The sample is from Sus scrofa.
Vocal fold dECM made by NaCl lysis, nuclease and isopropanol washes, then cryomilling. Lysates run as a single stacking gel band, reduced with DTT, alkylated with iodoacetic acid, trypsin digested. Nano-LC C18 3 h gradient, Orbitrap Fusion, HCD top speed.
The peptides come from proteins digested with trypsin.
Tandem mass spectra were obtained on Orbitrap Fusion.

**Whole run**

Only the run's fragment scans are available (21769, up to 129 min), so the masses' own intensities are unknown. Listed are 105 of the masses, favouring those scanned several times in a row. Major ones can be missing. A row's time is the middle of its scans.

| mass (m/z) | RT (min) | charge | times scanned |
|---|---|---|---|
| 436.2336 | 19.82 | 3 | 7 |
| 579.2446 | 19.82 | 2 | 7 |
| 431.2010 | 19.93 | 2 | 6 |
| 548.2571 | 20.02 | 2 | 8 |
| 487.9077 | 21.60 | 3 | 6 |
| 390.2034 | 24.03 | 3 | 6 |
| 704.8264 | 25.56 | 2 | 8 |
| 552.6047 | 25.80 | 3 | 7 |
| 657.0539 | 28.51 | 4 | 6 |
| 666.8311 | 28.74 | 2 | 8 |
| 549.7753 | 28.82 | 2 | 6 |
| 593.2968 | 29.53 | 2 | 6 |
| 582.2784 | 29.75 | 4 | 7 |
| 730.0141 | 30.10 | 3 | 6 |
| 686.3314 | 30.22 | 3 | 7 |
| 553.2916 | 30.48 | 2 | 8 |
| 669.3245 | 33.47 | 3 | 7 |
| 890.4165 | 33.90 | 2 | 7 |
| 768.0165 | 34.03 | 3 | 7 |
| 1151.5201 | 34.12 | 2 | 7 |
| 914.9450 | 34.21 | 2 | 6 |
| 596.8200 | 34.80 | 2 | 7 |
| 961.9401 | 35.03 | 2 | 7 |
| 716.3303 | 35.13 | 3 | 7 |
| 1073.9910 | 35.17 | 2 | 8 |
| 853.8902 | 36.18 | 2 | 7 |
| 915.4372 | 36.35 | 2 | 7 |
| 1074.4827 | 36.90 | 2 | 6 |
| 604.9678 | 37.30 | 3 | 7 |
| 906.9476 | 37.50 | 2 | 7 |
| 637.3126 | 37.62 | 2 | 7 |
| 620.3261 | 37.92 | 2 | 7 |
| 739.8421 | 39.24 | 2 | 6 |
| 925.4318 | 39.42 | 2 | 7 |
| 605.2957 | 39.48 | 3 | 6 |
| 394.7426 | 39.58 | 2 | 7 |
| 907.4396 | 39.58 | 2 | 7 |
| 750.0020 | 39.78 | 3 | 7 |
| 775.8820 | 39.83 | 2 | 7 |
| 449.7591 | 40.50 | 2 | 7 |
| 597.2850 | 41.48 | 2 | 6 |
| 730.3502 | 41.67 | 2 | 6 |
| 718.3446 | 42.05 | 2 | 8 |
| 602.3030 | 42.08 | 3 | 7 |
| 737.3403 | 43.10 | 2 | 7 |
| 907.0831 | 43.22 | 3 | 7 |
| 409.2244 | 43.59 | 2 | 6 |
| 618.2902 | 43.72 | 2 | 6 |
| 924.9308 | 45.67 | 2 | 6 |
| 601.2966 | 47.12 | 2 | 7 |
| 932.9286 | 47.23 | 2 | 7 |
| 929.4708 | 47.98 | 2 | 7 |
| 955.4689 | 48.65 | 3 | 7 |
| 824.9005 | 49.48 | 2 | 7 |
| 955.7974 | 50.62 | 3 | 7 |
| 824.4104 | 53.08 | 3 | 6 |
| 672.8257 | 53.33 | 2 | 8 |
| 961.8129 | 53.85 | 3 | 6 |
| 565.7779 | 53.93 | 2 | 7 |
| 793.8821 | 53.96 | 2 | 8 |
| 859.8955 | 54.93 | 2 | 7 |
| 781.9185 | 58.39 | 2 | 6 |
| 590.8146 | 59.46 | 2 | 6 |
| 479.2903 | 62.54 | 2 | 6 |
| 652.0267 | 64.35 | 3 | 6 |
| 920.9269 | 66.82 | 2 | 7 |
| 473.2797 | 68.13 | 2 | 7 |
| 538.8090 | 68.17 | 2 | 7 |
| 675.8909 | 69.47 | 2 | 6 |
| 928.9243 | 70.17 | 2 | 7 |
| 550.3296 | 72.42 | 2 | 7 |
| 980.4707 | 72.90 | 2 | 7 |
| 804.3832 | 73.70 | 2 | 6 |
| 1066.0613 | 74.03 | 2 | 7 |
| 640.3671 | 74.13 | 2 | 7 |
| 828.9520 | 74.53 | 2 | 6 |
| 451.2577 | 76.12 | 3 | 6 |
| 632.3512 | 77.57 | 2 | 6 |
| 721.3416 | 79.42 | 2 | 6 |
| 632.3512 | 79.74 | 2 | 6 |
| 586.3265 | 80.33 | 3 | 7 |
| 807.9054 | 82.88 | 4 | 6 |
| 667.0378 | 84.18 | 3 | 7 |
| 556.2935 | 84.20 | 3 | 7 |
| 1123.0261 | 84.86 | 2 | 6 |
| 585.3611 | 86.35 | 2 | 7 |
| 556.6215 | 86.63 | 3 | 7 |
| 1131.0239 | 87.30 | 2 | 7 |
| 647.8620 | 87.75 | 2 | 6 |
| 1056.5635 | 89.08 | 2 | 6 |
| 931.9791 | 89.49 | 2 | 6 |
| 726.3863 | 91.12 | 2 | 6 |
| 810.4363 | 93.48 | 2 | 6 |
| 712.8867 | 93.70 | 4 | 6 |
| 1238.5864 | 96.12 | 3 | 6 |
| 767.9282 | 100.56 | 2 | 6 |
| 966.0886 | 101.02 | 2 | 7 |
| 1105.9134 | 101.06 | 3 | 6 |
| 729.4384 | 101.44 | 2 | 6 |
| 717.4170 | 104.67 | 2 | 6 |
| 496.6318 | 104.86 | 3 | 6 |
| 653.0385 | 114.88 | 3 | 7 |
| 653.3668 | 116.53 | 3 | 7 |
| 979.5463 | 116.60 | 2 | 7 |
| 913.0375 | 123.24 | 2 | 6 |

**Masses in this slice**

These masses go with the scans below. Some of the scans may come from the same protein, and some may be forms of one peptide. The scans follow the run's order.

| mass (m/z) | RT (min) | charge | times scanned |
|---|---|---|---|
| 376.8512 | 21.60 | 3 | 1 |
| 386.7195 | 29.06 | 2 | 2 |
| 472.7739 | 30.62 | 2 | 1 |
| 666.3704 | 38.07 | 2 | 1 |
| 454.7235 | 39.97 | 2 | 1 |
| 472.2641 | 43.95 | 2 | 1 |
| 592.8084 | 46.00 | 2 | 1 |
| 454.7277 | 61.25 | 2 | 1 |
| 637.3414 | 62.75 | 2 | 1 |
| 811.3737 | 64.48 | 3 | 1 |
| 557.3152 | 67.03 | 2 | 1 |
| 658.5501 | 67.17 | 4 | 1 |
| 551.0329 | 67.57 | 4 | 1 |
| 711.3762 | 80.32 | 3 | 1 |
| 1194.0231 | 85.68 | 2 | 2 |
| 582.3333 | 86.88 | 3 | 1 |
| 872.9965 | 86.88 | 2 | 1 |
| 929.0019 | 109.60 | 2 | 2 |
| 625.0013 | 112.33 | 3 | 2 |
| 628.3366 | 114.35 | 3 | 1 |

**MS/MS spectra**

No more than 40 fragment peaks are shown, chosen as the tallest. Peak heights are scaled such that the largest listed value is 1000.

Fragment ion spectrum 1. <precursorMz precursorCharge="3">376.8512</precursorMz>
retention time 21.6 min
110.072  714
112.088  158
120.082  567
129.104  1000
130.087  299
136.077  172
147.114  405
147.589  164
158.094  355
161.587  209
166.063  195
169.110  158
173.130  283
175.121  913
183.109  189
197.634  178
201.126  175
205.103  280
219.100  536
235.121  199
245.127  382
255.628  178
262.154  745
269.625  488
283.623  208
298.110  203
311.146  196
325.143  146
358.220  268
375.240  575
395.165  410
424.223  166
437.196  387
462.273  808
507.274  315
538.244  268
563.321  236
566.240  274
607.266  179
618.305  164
Matches:
* (fo)-HRDETSLSR - highly likely
Source protein: Fibrinogen alpha chain (A0A8D1JIP8)
Fragment matches: 175.121: y1 | 262.154: y2 | 375.240: y3 | 462.273: y4 | 563.321: y5 | 166.063: b1 | 161.587: b2²⁺ | 437.196: b3 | 219.100: b3²⁺ | 566.240: b4 | 283.623: b4²⁺ | 158.094: y1-NH3 | 245.127: y2-NH3 | 325.143: b5-H2O²⁺ | 538.244: a4 | 173.130: internal SL-CO | 201.126: internal SL | 110.072: imm. H | 112.088: imm. R-NH3

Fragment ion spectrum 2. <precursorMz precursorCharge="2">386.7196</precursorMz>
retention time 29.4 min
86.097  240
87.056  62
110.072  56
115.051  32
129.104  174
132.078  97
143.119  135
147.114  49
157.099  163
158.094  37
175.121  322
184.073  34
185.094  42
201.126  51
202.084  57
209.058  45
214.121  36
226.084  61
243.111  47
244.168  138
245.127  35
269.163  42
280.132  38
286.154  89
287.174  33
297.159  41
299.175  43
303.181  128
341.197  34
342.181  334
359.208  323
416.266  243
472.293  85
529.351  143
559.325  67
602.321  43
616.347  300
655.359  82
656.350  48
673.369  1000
Matches:
* VGGSLPSR - almost certain
Source protein: Basement membrane-specific heparan sulfate proteoglycan core protein (A0A481BCW8)
Fragment matches: 175.121: y1 | 359.208: y3 | 472.293: y4 | 559.325: y5 | 616.347: y6 | 673.369: y7 | 157.099: b2 | 214.121: b3 | 158.094: y1-NH3 | 245.127: y2-NH3 | 341.197: y3-H2O | 342.181: y3-NH3 | 655.359: y7-H2O | 129.104: a2 | 87.056: internal GG-CO | 115.051: internal GG | 184.073: internal GGS-H2O | 185.094: internal PS | 201.126: internal SL | 202.084: internal GGS | 86.097: imm. L/I

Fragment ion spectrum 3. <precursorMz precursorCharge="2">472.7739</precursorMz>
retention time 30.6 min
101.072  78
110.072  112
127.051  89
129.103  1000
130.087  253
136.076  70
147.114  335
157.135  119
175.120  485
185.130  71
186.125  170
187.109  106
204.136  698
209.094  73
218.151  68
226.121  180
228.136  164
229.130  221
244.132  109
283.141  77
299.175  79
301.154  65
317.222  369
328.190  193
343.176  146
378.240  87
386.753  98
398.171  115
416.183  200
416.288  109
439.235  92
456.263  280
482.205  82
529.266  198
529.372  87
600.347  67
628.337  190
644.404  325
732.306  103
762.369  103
Matches:
* GDKDIVIGK - almost certain
Source protein: Fibrinogen alpha chain (A0A8D1JIP8)
Fragment matches: 147.114: y1 | 204.136: y2 | 317.222: y3 | 416.288: y4 | 529.372: y5 | 644.404: y6 | 386.753: y7²⁺ | 301.154: b3 | 416.183: b4 | 529.266: b5 | 628.337: b6 | 129.103: y1-H2O | 130.087: y1-NH3 | 186.125: y2-H2O | 187.109: y2-NH3 | 378.240: y7-NH3²⁺ | 283.141: b3-H2O | 398.171: b4-H2O | 244.132: internal DK | 328.190: internal DIV

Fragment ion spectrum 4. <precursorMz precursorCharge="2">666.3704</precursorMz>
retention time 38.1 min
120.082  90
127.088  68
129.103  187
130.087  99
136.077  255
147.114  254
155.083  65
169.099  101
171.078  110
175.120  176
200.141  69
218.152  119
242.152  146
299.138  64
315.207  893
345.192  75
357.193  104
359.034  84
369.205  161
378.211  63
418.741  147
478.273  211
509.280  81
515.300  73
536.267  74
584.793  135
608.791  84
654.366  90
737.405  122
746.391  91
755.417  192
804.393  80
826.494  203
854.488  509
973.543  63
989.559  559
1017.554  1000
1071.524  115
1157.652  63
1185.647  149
Matches:
* RAEPTVTVYPAK - almost certain
Source protein: MHC class II histocompatibility antigen SLA-DRB1 (SLA-DRB1, A0A287BF11)
Fragment matches: 147.114: y1 | 218.152: y2 | 315.207: y3 | 478.273: y4 | 357.193: b3 | 654.366: b6 | 755.417: b7 | 378.211: b7²⁺ | 854.488: b8 | 1017.554: b9 | 509.280: b9²⁺ | 1185.647: b11 | 129.103: y1-H2O | 130.087: y1-NH3 | 200.141: y2-H2O | 1157.652: y11-H2O | 737.405: b7-H2O | 369.205: b7-H2O²⁺ | 418.741: b8-H2O²⁺ | 826.494: a8 | 989.559: a9 | 169.099: internal PA | 136.077: imm. Y

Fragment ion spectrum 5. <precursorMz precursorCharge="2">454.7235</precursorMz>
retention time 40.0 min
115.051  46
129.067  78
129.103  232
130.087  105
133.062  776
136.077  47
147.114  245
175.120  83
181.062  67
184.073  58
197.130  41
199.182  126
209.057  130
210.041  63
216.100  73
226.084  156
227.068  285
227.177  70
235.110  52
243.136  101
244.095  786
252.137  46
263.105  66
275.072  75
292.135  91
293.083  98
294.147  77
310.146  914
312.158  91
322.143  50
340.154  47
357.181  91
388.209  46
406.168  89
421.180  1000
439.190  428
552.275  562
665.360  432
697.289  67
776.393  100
Matches:
* DQLIEM(diox)K - highly likely
Source protein: Fibrinogen alpha chain (A0A8D1JIP8)
Fragment matches: 147.114: y1 | 310.146: y2 | 439.190: y3 | 552.275: y4 | 665.360: y5 | 244.095: b2 | 357.181: b3 | 129.103: y1-H2O | 130.087: y1-NH3 | 292.135: y2-H2O | 421.180: y3-H2O | 776.393: y6-NH3 | 388.209: y6-H2O²⁺ | 226.084: b2-H2O | 227.068: b2-NH3 | 340.154: b3-NH3 | 216.100: a2 | 199.182: internal LI-CO | 227.177: internal LI | 243.136: internal IE | 275.072: internal EM(diox)-H2O | 293.083: internal EM(diox) | 406.168: internal IEM(diox)

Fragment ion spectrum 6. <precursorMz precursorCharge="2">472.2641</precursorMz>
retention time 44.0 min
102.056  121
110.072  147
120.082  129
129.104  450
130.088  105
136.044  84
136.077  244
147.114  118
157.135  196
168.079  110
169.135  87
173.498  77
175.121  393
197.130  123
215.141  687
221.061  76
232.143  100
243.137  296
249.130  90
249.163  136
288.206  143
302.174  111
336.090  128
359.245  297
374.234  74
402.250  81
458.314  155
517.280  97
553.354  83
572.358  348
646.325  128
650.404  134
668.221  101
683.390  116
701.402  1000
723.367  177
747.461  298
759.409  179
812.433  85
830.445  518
Matches:
* LEENVALR - almost certain
Source protein: Serine/threonine-protein phosphatase (PPP3CA, A0A8D0PCZ9)
Fragment matches: 175.121: y1 | 288.206: y2 | 359.245: y3 | 458.314: y4 | 572.358: y5 | 701.402: y6 | 830.445: y7 | 243.137: b2 | 683.390: y6-H2O | 812.433: y7-H2O | 215.141: a2 | 102.056: imm. E

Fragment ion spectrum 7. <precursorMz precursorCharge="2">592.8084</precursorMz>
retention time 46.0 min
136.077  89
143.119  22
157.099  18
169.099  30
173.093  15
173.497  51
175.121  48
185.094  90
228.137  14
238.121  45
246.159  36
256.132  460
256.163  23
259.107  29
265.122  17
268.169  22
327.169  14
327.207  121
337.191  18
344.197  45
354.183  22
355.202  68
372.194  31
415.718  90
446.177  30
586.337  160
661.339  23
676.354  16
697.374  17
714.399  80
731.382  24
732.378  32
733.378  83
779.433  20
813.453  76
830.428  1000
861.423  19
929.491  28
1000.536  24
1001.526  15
Matches:
* SPAVPGGAM(diox)PIR - highly likely
Source protein: Basement membrane-specific heparan sulfate proteoglycan core protein (A0A481BCW8)
Fragment matches: 175.121: y1 | 676.354: y6 | 733.378: y7 | 830.428: y8 | 415.718: y8²⁺ | 929.491: y9 | 1000.536: y10 | 185.094: b2 | 256.132: b3 | 355.202: b4 | 238.121: b3-H2O | 337.191: b4-H2O | 157.099: a2 | 228.137: a3 | 327.207: a4 | 169.099: internal PA | 268.169: internal PAV | 446.177: internal PGGAM(diox)

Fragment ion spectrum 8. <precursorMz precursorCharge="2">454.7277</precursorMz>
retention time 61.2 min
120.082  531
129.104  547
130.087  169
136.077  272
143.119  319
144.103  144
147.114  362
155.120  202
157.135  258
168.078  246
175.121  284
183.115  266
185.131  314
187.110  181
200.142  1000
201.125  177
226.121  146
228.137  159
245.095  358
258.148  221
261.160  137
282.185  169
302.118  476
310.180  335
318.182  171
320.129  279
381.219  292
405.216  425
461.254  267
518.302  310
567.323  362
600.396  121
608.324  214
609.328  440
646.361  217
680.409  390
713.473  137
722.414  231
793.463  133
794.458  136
Matches:
* (fo)-FSGAISGNK - highly likely
Source protein: Ig-like domain-containing protein (A0A8D0NS20)
Fragment matches: 147.114: y1 | 261.160: y2 | 318.182: y3 | 405.216: y4 | 518.302: y5 | 646.361: y7 | 320.129: b3 | 129.104: y1-H2O | 130.087: y1-NH3 | 245.095: b2-H2O | 302.118: b3-H2O | 258.148: internal ISG | 120.082: imm. F

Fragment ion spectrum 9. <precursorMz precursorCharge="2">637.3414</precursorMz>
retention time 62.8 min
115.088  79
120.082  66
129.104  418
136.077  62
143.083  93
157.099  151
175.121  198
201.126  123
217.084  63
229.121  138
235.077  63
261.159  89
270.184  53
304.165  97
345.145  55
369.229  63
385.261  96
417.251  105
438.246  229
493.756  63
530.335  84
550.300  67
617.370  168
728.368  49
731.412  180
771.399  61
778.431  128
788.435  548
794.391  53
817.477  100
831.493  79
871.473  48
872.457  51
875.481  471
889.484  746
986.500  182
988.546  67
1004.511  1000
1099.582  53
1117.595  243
Matches:
* GVIDTGNSLIER - almost certain
Source protein: Spectrin alpha chain, non-erythrocytic 1 (SPTAN1, A0A8D1ZZX4)
Fragment matches: 175.121: y1 | 304.165: y2 | 417.251: y3 | 530.335: y4 | 617.370: y5 | 731.412: y6 | 788.435: y7 | 889.484: y8 | 1004.511: y9 | 1117.595: y10 | 157.099: b2 | 270.184: b3 | 1099.582: b11 | 871.473: y8-H2O | 872.457: y8-NH3 | 986.500: y9-H2O | 493.756: y9-H2O²⁺ | 550.300: y10-H2O²⁺ | 129.104: a2 | 201.126: internal SL | 217.084: internal DT | 229.121: internal ID

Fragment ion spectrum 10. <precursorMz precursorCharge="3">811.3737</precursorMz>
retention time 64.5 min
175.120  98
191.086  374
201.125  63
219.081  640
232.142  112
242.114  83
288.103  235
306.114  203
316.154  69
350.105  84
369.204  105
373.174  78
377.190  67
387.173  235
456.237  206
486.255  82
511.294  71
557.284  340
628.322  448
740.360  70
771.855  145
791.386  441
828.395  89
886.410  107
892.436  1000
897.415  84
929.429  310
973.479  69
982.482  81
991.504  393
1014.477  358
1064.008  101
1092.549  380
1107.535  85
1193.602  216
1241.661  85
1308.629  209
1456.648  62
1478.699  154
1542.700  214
Matches:
* M(ox)ASVGLSDISM(ox)DTTVTYATSHGR - almost certain
Source protein: Basement membrane-specific heparan sulfate proteoglycan core protein (A0A481BCW8)
Fragment matches: 175.120: y1 | 232.142: y2 | 369.204: y3 | 456.237: y4 | 557.284: y5 | 628.322: y6 | 791.386: y7 | 892.436: y8 | 991.504: y9 | 1092.549: y10 | 1193.602: y11 | 1308.629: y12 | 1542.700: y14 | 771.855: y14²⁺ | 828.395: y15²⁺ | 929.429: y17²⁺ | 1014.477: y19²⁺ | 1064.008: y20²⁺ | 1107.535: y21²⁺ | 219.081: b2 | 306.114: b3 | 1478.699: y14-CH4SO | 982.482: y19-CH4SO²⁺ | 242.114: b3-CH4SO | 288.103: b3-H2O | 387.173: b4-H2O | 511.294: b6-CH4SO | 191.086: a2 | 201.125: internal LS | 316.154: internal LSD | 350.105: internal SM(ox)D | 373.174: internal GLSD

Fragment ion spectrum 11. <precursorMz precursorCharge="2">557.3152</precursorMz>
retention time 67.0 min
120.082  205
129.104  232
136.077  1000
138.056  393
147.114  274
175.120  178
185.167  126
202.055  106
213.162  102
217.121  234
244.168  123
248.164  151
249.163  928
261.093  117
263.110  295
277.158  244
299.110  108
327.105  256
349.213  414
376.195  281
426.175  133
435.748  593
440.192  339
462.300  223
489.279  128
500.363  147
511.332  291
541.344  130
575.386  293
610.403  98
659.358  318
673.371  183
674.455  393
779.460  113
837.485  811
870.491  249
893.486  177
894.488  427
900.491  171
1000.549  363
Matches:
* LYM(diox)VLITTK - highly likely
Source protein: Coatomer subunit delta (ARCN1, A0A287AL76)
Fragment matches: 147.114: y1 | 248.164: y2 | 349.213: y3 | 462.300: y4 | 575.386: y5 | 674.455: y6 | 837.485: y7 | 1000.549: y8 | 277.158: b2 | 440.192: b3 | 129.104: y1-H2O | 249.163: a2 | 185.167: internal VL-CO | 213.162: internal VL | 263.110: internal M(diox)V | 299.110: internal YM(diox)-CO | 327.105: internal YM(diox) | 376.195: internal M(diox)VL | 426.175: internal YM(diox)V | 489.279: internal M(diox)VLI | 136.077: imm. Y

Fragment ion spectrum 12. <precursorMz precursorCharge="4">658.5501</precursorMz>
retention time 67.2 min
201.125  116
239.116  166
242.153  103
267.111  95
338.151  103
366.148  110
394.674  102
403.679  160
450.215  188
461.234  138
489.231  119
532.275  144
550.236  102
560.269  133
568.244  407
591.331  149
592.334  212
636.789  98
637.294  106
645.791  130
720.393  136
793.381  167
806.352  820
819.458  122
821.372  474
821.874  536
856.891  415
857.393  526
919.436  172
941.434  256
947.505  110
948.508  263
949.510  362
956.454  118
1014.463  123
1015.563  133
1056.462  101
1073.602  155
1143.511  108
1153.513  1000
Matches:
* THPGGPGSDLAGFFHPDGPEYSSSSK - highly likely
Source protein: Fibrinogen alpha chain (A0A8D1JIP8)
Fragment matches: 941.434: y9 | 1056.462: y10 | 1153.513: y11 | 645.791: y12²⁺ | 821.372: y15²⁺ | 856.891: y16²⁺ | 1014.463: y19²⁺ | 239.116: b2 | 450.215: b5 | 806.352: b9 | 403.679: b9²⁺ | 919.436: b10 | 636.789: y12-H2O²⁺ | 394.674: b9-H2O²⁺ | 242.153: internal LAG | 489.231: internal GFFH | 637.294: y12-H2O²⁺ iso1 | 821.874: y15²⁺ iso1 | 857.393: y16²⁺ iso1

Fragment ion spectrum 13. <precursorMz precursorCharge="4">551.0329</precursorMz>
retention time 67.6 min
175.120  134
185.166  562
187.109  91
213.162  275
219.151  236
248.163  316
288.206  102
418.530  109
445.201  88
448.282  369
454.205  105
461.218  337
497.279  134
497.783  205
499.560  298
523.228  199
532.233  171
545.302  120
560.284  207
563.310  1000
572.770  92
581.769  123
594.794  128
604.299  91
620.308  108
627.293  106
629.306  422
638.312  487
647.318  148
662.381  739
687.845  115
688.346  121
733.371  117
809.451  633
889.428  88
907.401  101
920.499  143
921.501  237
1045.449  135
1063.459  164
Matches: none found

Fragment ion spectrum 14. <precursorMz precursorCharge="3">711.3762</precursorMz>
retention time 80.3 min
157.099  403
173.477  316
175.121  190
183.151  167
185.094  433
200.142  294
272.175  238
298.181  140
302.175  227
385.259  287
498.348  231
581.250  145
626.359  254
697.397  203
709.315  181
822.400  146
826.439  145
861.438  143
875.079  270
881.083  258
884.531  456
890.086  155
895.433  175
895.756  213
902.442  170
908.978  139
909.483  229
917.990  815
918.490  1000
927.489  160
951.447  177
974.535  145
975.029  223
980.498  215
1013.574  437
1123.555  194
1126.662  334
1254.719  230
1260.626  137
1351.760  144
Matches:
* SPLPW(diox)QHQLEGDTLIIPR - highly likely
Source protein: Basement membrane-specific heparan sulfate proteoglycan core protein (A0A481BCW8)
Fragment matches: 175.121: y1 | 272.175: y2 | 385.259: y3 | 498.348: y4 | 884.531: y8 | 1013.574: y9 | 1126.662: y10 | 1254.719: y11 | 917.990: y15²⁺ | 974.535: y16²⁺ | 185.094: b2 | 298.181: b3 | 908.978: y15-H2O²⁺ | 909.483: y15-NH3²⁺ | 157.099: a2 | 581.250: internal PW(diox)QH | 709.315: internal PW(diox)QHQ | 822.400: internal PW(diox)QHQL | 918.490: y15²⁺ iso1 | 975.029: y16²⁺ iso1

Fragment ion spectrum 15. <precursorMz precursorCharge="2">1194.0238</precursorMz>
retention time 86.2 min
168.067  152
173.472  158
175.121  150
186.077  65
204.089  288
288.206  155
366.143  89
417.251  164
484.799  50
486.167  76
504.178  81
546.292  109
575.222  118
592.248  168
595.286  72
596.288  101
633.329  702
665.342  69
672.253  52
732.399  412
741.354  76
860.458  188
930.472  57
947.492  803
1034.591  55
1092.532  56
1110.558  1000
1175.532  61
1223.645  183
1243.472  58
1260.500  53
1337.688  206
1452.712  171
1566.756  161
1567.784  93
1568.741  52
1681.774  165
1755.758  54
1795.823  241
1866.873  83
Matches:
* GDFSNANN(deam)NDNIYSQVSEELR - highly likely
* GDFSNAN(deam)NNDNIYSQVSEELR - less likely
The doubt is over which residue is modified.
Source protein: Fibrinogen alpha chain (A0A8D1JIP8)
Fragment matches (top candidate): 175.121: y1 | 288.206: y2 | 417.251: y3 | 546.292: y4 | 633.329: y5 | 732.399: y6 | 860.458: y7 | 947.492: y8 | 1110.558: y9 | 1223.645: y10 | 1337.688: y11 | 1452.712: y12 | 1566.756: y13 | 1681.774: y14 | 1795.823: y15 | 1866.873: y16 | 592.248: b6 | 930.472: y8-NH3 | 1092.532: y9-H2O | 504.178: b5-NH3 | 575.222: b6-NH3 | 1260.500: b12-NH3

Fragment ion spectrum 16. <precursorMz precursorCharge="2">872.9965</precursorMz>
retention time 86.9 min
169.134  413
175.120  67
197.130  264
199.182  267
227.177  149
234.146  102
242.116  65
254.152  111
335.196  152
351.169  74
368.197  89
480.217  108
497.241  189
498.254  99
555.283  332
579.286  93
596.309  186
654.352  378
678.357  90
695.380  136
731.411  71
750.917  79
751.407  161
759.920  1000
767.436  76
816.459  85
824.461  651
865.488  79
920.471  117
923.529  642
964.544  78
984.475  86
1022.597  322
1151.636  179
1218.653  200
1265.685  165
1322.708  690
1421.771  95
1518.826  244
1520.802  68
Matches:
* ILPVGNEVVGIVGYTSK - almost certain
Source protein: 5'-nucleotidase (NT5E, A0A8D0X3A8)
Fragment matches: 234.146: y2 | 335.196: y3 | 498.254: y4 | 555.283: y5 | 654.352: y6 | 767.436: y7 | 824.461: y8 | 923.529: y9 | 1022.597: y10 | 1151.636: y11 | 1265.685: y12 | 1322.708: y13 | 1421.771: y14 | 1518.826: y15 | 759.920: y15²⁺ | 816.459: y16²⁺ | 227.177: b2 | 750.917: y15-H2O²⁺ | 751.407: y15-NH3²⁺ | 199.182: a2 | 169.134: internal PV-CO | 197.130: internal PV | 254.152: internal PVG | 368.197: internal PVGN | 497.241: internal PVGNE | 596.309: internal PVGNEV

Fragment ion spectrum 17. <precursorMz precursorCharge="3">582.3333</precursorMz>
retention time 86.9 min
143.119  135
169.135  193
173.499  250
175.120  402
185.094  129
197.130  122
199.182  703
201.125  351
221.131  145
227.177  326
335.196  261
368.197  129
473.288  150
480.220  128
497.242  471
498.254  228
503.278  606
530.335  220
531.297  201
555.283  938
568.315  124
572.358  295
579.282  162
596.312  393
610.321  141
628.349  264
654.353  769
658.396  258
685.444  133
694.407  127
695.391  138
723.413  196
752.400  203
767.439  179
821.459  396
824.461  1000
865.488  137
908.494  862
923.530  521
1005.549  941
Same neutral mass as scan 16, in a different charge state and at about the same time. Shared peaks include that scan's b2, y3, y5, y6, y7, y8 and y9.
Matches:
* ILPVGNEVVGIVGYTSK - almost certain
Source protein: 5'-nucleotidase (NT5E, A0A8D0X3A8)
Fragment matches: 335.196: y3 | 555.283: y5 | 654.353: y6 | 767.439: y7 | 824.461: y8 | 923.530: y9 | 227.177: b2 | 723.413: b7 | 199.182: a2 | 169.135: internal PV-CO | 197.130: internal PV | 368.197: internal PVGN | 497.242: internal PVGNE | 596.312: internal PVGNEV

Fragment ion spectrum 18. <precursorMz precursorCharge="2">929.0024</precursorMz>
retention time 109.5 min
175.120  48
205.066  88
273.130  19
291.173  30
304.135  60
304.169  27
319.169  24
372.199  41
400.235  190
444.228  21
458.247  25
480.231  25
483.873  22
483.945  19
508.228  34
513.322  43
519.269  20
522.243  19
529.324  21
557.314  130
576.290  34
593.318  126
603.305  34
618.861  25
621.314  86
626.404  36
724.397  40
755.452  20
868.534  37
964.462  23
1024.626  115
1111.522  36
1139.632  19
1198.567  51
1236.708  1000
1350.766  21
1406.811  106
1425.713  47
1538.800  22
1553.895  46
Matches:
* GM(ox)VFGIPDGVLELIPQR - almost certain
Source protein: Basement membrane-specific heparan sulfate proteoglycan core protein (A0A481BCW8)
Fragment matches: 175.120: y1 | 400.235: y3 | 513.322: y4 | 626.404: y5 | 755.452: y6 | 868.534: y7 | 1024.626: y9 | 1236.708: y11 | 618.861: y11²⁺ | 1406.811: y13 | 1553.895: y14 | 205.066: b2 | 304.135: b3 | 508.228: b5 | 621.314: b6 | 444.228: b5-CH4SO | 557.314: b6-CH4SO | 603.305: b6-H2O | 480.231: a5 | 593.318: a6 | 304.169: internal VFG

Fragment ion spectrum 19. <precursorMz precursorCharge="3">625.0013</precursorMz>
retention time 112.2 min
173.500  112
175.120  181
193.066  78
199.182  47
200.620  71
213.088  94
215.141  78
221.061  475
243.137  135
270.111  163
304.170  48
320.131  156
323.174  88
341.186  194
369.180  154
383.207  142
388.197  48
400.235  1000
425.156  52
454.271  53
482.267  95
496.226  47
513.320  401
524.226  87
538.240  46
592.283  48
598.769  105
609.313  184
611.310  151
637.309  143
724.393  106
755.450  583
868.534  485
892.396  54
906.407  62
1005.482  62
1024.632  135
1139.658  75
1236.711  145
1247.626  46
Compared with scan 18, the neutral mass is about 15.99 Da heavier. Shared peaks include scan 18's y1, y3, y4, y6, y7, y9 and y11. Moved by the same mass: scan 18's b2 to 221.061, b3 to 320.131, b5 to 524.226, b6 to 637.309.
Matches:
* GM(diox)VFGIPDGVLELIPQR - highly likely
Source protein: Basement membrane-specific heparan sulfate proteoglycan core protein (A0A481BCW8)
Fragment matches: 175.120: y1 | 400.235: y3 | 200.620: y3²⁺ | 513.320: y4 | 755.450: y6 | 868.534: y7 | 1024.632: y9 | 1139.658: y10 | 1236.711: y11 | 221.061: b2 | 320.131: b3 | 524.226: b5 | 637.309: b6 | 906.407: b9 | 1005.482: b10 | 383.207: y3-NH3 | 193.066: a2 | 496.226: a5 | 609.313: a6 | 213.088: internal PD | 215.141: internal LE-CO | 243.137: internal LE | 270.111: internal PDG | 304.170: internal VFG | 369.180: internal PDGV | 482.267: internal PDGVL | 611.310: internal PDGVLE

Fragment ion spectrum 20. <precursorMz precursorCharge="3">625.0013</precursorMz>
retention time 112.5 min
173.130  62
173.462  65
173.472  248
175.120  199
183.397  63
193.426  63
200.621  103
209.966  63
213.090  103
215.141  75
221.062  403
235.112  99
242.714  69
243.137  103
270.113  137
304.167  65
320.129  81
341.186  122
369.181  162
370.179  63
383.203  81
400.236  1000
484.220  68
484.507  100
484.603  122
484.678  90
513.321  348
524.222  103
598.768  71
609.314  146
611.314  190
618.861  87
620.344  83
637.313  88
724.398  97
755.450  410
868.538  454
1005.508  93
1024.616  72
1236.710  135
Same precursor as scan 19 and at about the same time. The peaks in common include scan 19's y1, y3, y3²⁺, y4, y6, y7, y9 and y11.
Matches:
* GM(diox)VFGIPDGVLELIPQR - highly likely
Source protein: Basement membrane-specific heparan sulfate proteoglycan core protein (A0A481BCW8)
Fragment matches: 175.120: y1 | 400.236: y3 | 200.621: y3²⁺ | 513.321: y4 | 755.450: y6 | 868.538: y7 | 1024.616: y9 | 1236.710: y11 | 618.861: y11²⁺ | 221.062: b2 | 320.129: b3 | 524.222: b5 | 637.313: b6 | 383.203: y3-NH3 | 609.314: a6 | 213.090: internal PD | 215.141: internal LE-CO | 243.137: internal LE | 270.113: internal PDG | 304.167: internal VFG | 369.181: internal PDGV | 611.314: internal PDGVLE

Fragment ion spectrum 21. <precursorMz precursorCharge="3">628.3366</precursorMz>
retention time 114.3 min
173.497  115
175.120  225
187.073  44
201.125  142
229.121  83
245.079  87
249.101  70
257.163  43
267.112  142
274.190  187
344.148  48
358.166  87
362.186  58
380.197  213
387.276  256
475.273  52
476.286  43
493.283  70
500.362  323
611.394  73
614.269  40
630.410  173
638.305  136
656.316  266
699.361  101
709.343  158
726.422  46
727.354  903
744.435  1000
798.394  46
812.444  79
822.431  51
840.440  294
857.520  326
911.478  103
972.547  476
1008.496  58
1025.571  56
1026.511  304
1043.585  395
Matches:
* EHLLM(diox)ALADLDELLVR - highly likely
Source protein: Basement membrane-specific heparan sulfate proteoglycan core protein (A0A481BCW8)
Fragment matches: 175.120: y1 | 274.190: y2 | 387.276: y3 | 500.362: y4 | 744.435: y6 | 857.520: y7 | 972.547: y8 | 1043.585: y9 | 267.112: b2 | 380.197: b3 | 493.283: b4 | 656.316: b5 | 727.354: b6 | 840.440: b7 | 911.478: b8 | 1026.511: b9 | 257.163: y2-NH3 | 611.394: y5-H2O | 726.422: y6-H2O | 1025.571: y9-H2O | 249.101: b2-H2O | 362.186: b3-H2O | 475.273: b4-H2O | 638.305: b5-H2O | 709.343: b6-H2O | 822.431: b7-H2O | 1008.496: b9-H2O | 699.361: a6 | 812.444: a7 | 187.073: internal AD | 201.125: internal DL-CO | 229.121: internal DL | 245.079: internal DE | 344.148: internal DLD | 358.166: internal LDE

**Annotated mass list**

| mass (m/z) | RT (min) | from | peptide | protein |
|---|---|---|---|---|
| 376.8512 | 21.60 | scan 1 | (fo)-HRDETSLSR | Fibrinogen alpha chain (A0A8D1JIP8) |
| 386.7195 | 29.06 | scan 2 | VGGSLPSR | Basement membrane-specific heparan sulfate proteoglycan core protein (A0A481BCW8) |
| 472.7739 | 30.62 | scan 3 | GDKDIVIGK | Fibrinogen alpha chain (A0A8D1JIP8) |
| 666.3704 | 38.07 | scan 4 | RAEPTVTVYPAK | SLA-DRB1 |
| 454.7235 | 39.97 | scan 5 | DQLIEM(diox)K | Fibrinogen alpha chain (A0A8D1JIP8) |
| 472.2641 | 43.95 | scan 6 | LEENVALR | PPP3CA |
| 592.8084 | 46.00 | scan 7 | SPAVPGGAM(diox)PIR | Basement membrane-specific heparan sulfate proteoglycan core protein (A0A481BCW8) |
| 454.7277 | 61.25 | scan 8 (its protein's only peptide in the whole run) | (fo)-FSGAISGNK | Ig-like domain-containing protein (A0A8D0NS20) (rests on one peptide) |
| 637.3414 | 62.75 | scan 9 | GVIDTGNSLIER | SPTAN1 |
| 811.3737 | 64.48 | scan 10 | M(ox)ASVGLSDISM(ox)DTTVTYATSHGR | Basement membrane-specific heparan sulfate proteoglycan core protein (A0A481BCW8) |
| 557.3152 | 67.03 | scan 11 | LYM(diox)VLITTK | ARCN1 |
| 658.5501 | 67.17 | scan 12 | THPGGPGSDLAGFFHPDGPEYSSSSK | Fibrinogen alpha chain (A0A8D1JIP8) |
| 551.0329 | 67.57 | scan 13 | unknown | - |
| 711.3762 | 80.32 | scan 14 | SPLPW(diox)QHQLEGDTLIIPR | Basement membrane-specific heparan sulfate proteoglycan core protein (A0A481BCW8) |
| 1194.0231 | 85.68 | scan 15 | GDFSNANN(deam)NDNIYSQVSEELR (site uncertain) | Fibrinogen alpha chain (A0A8D1JIP8) |
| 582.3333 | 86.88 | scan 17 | ILPVGNEVVGIVGYTSK | NT5E |
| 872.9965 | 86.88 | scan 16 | ILPVGNEVVGIVGYTSK | NT5E |
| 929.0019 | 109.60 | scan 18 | GM(ox)VFGIPDGVLELIPQR | Basement membrane-specific heparan sulfate proteoglycan core protein (A0A481BCW8) |
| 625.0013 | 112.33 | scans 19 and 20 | GM(diox)VFGIPDGVLELIPQR | Basement membrane-specific heparan sulfate proteoglycan core protein (A0A481BCW8) |
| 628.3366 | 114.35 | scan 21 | EHLLM(diox)ALADLDELLVR | Basement membrane-specific heparan sulfate proteoglycan core protein (A0A481BCW8) |

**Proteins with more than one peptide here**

- Scans 1, 3, 5, 12 and 15: 5 peptides of Fibrinogen alpha chain (A0A8D1JIP8). These scans cover residues 116-136, 162-168, 503-511, 580-588 and 606-631 of its 923 residues.
- Scans 2, 7, 10, 14, 18, 19, 20 and 21: 6 peptides of Basement membrane-specific heparan sulfate proteoglycan core protein (A0A481BCW8). These scans cover residues 489-505, 705-727, 1483-1498, 2732-2743, 3262-3279 and 3347-3354 of its 4403 residues.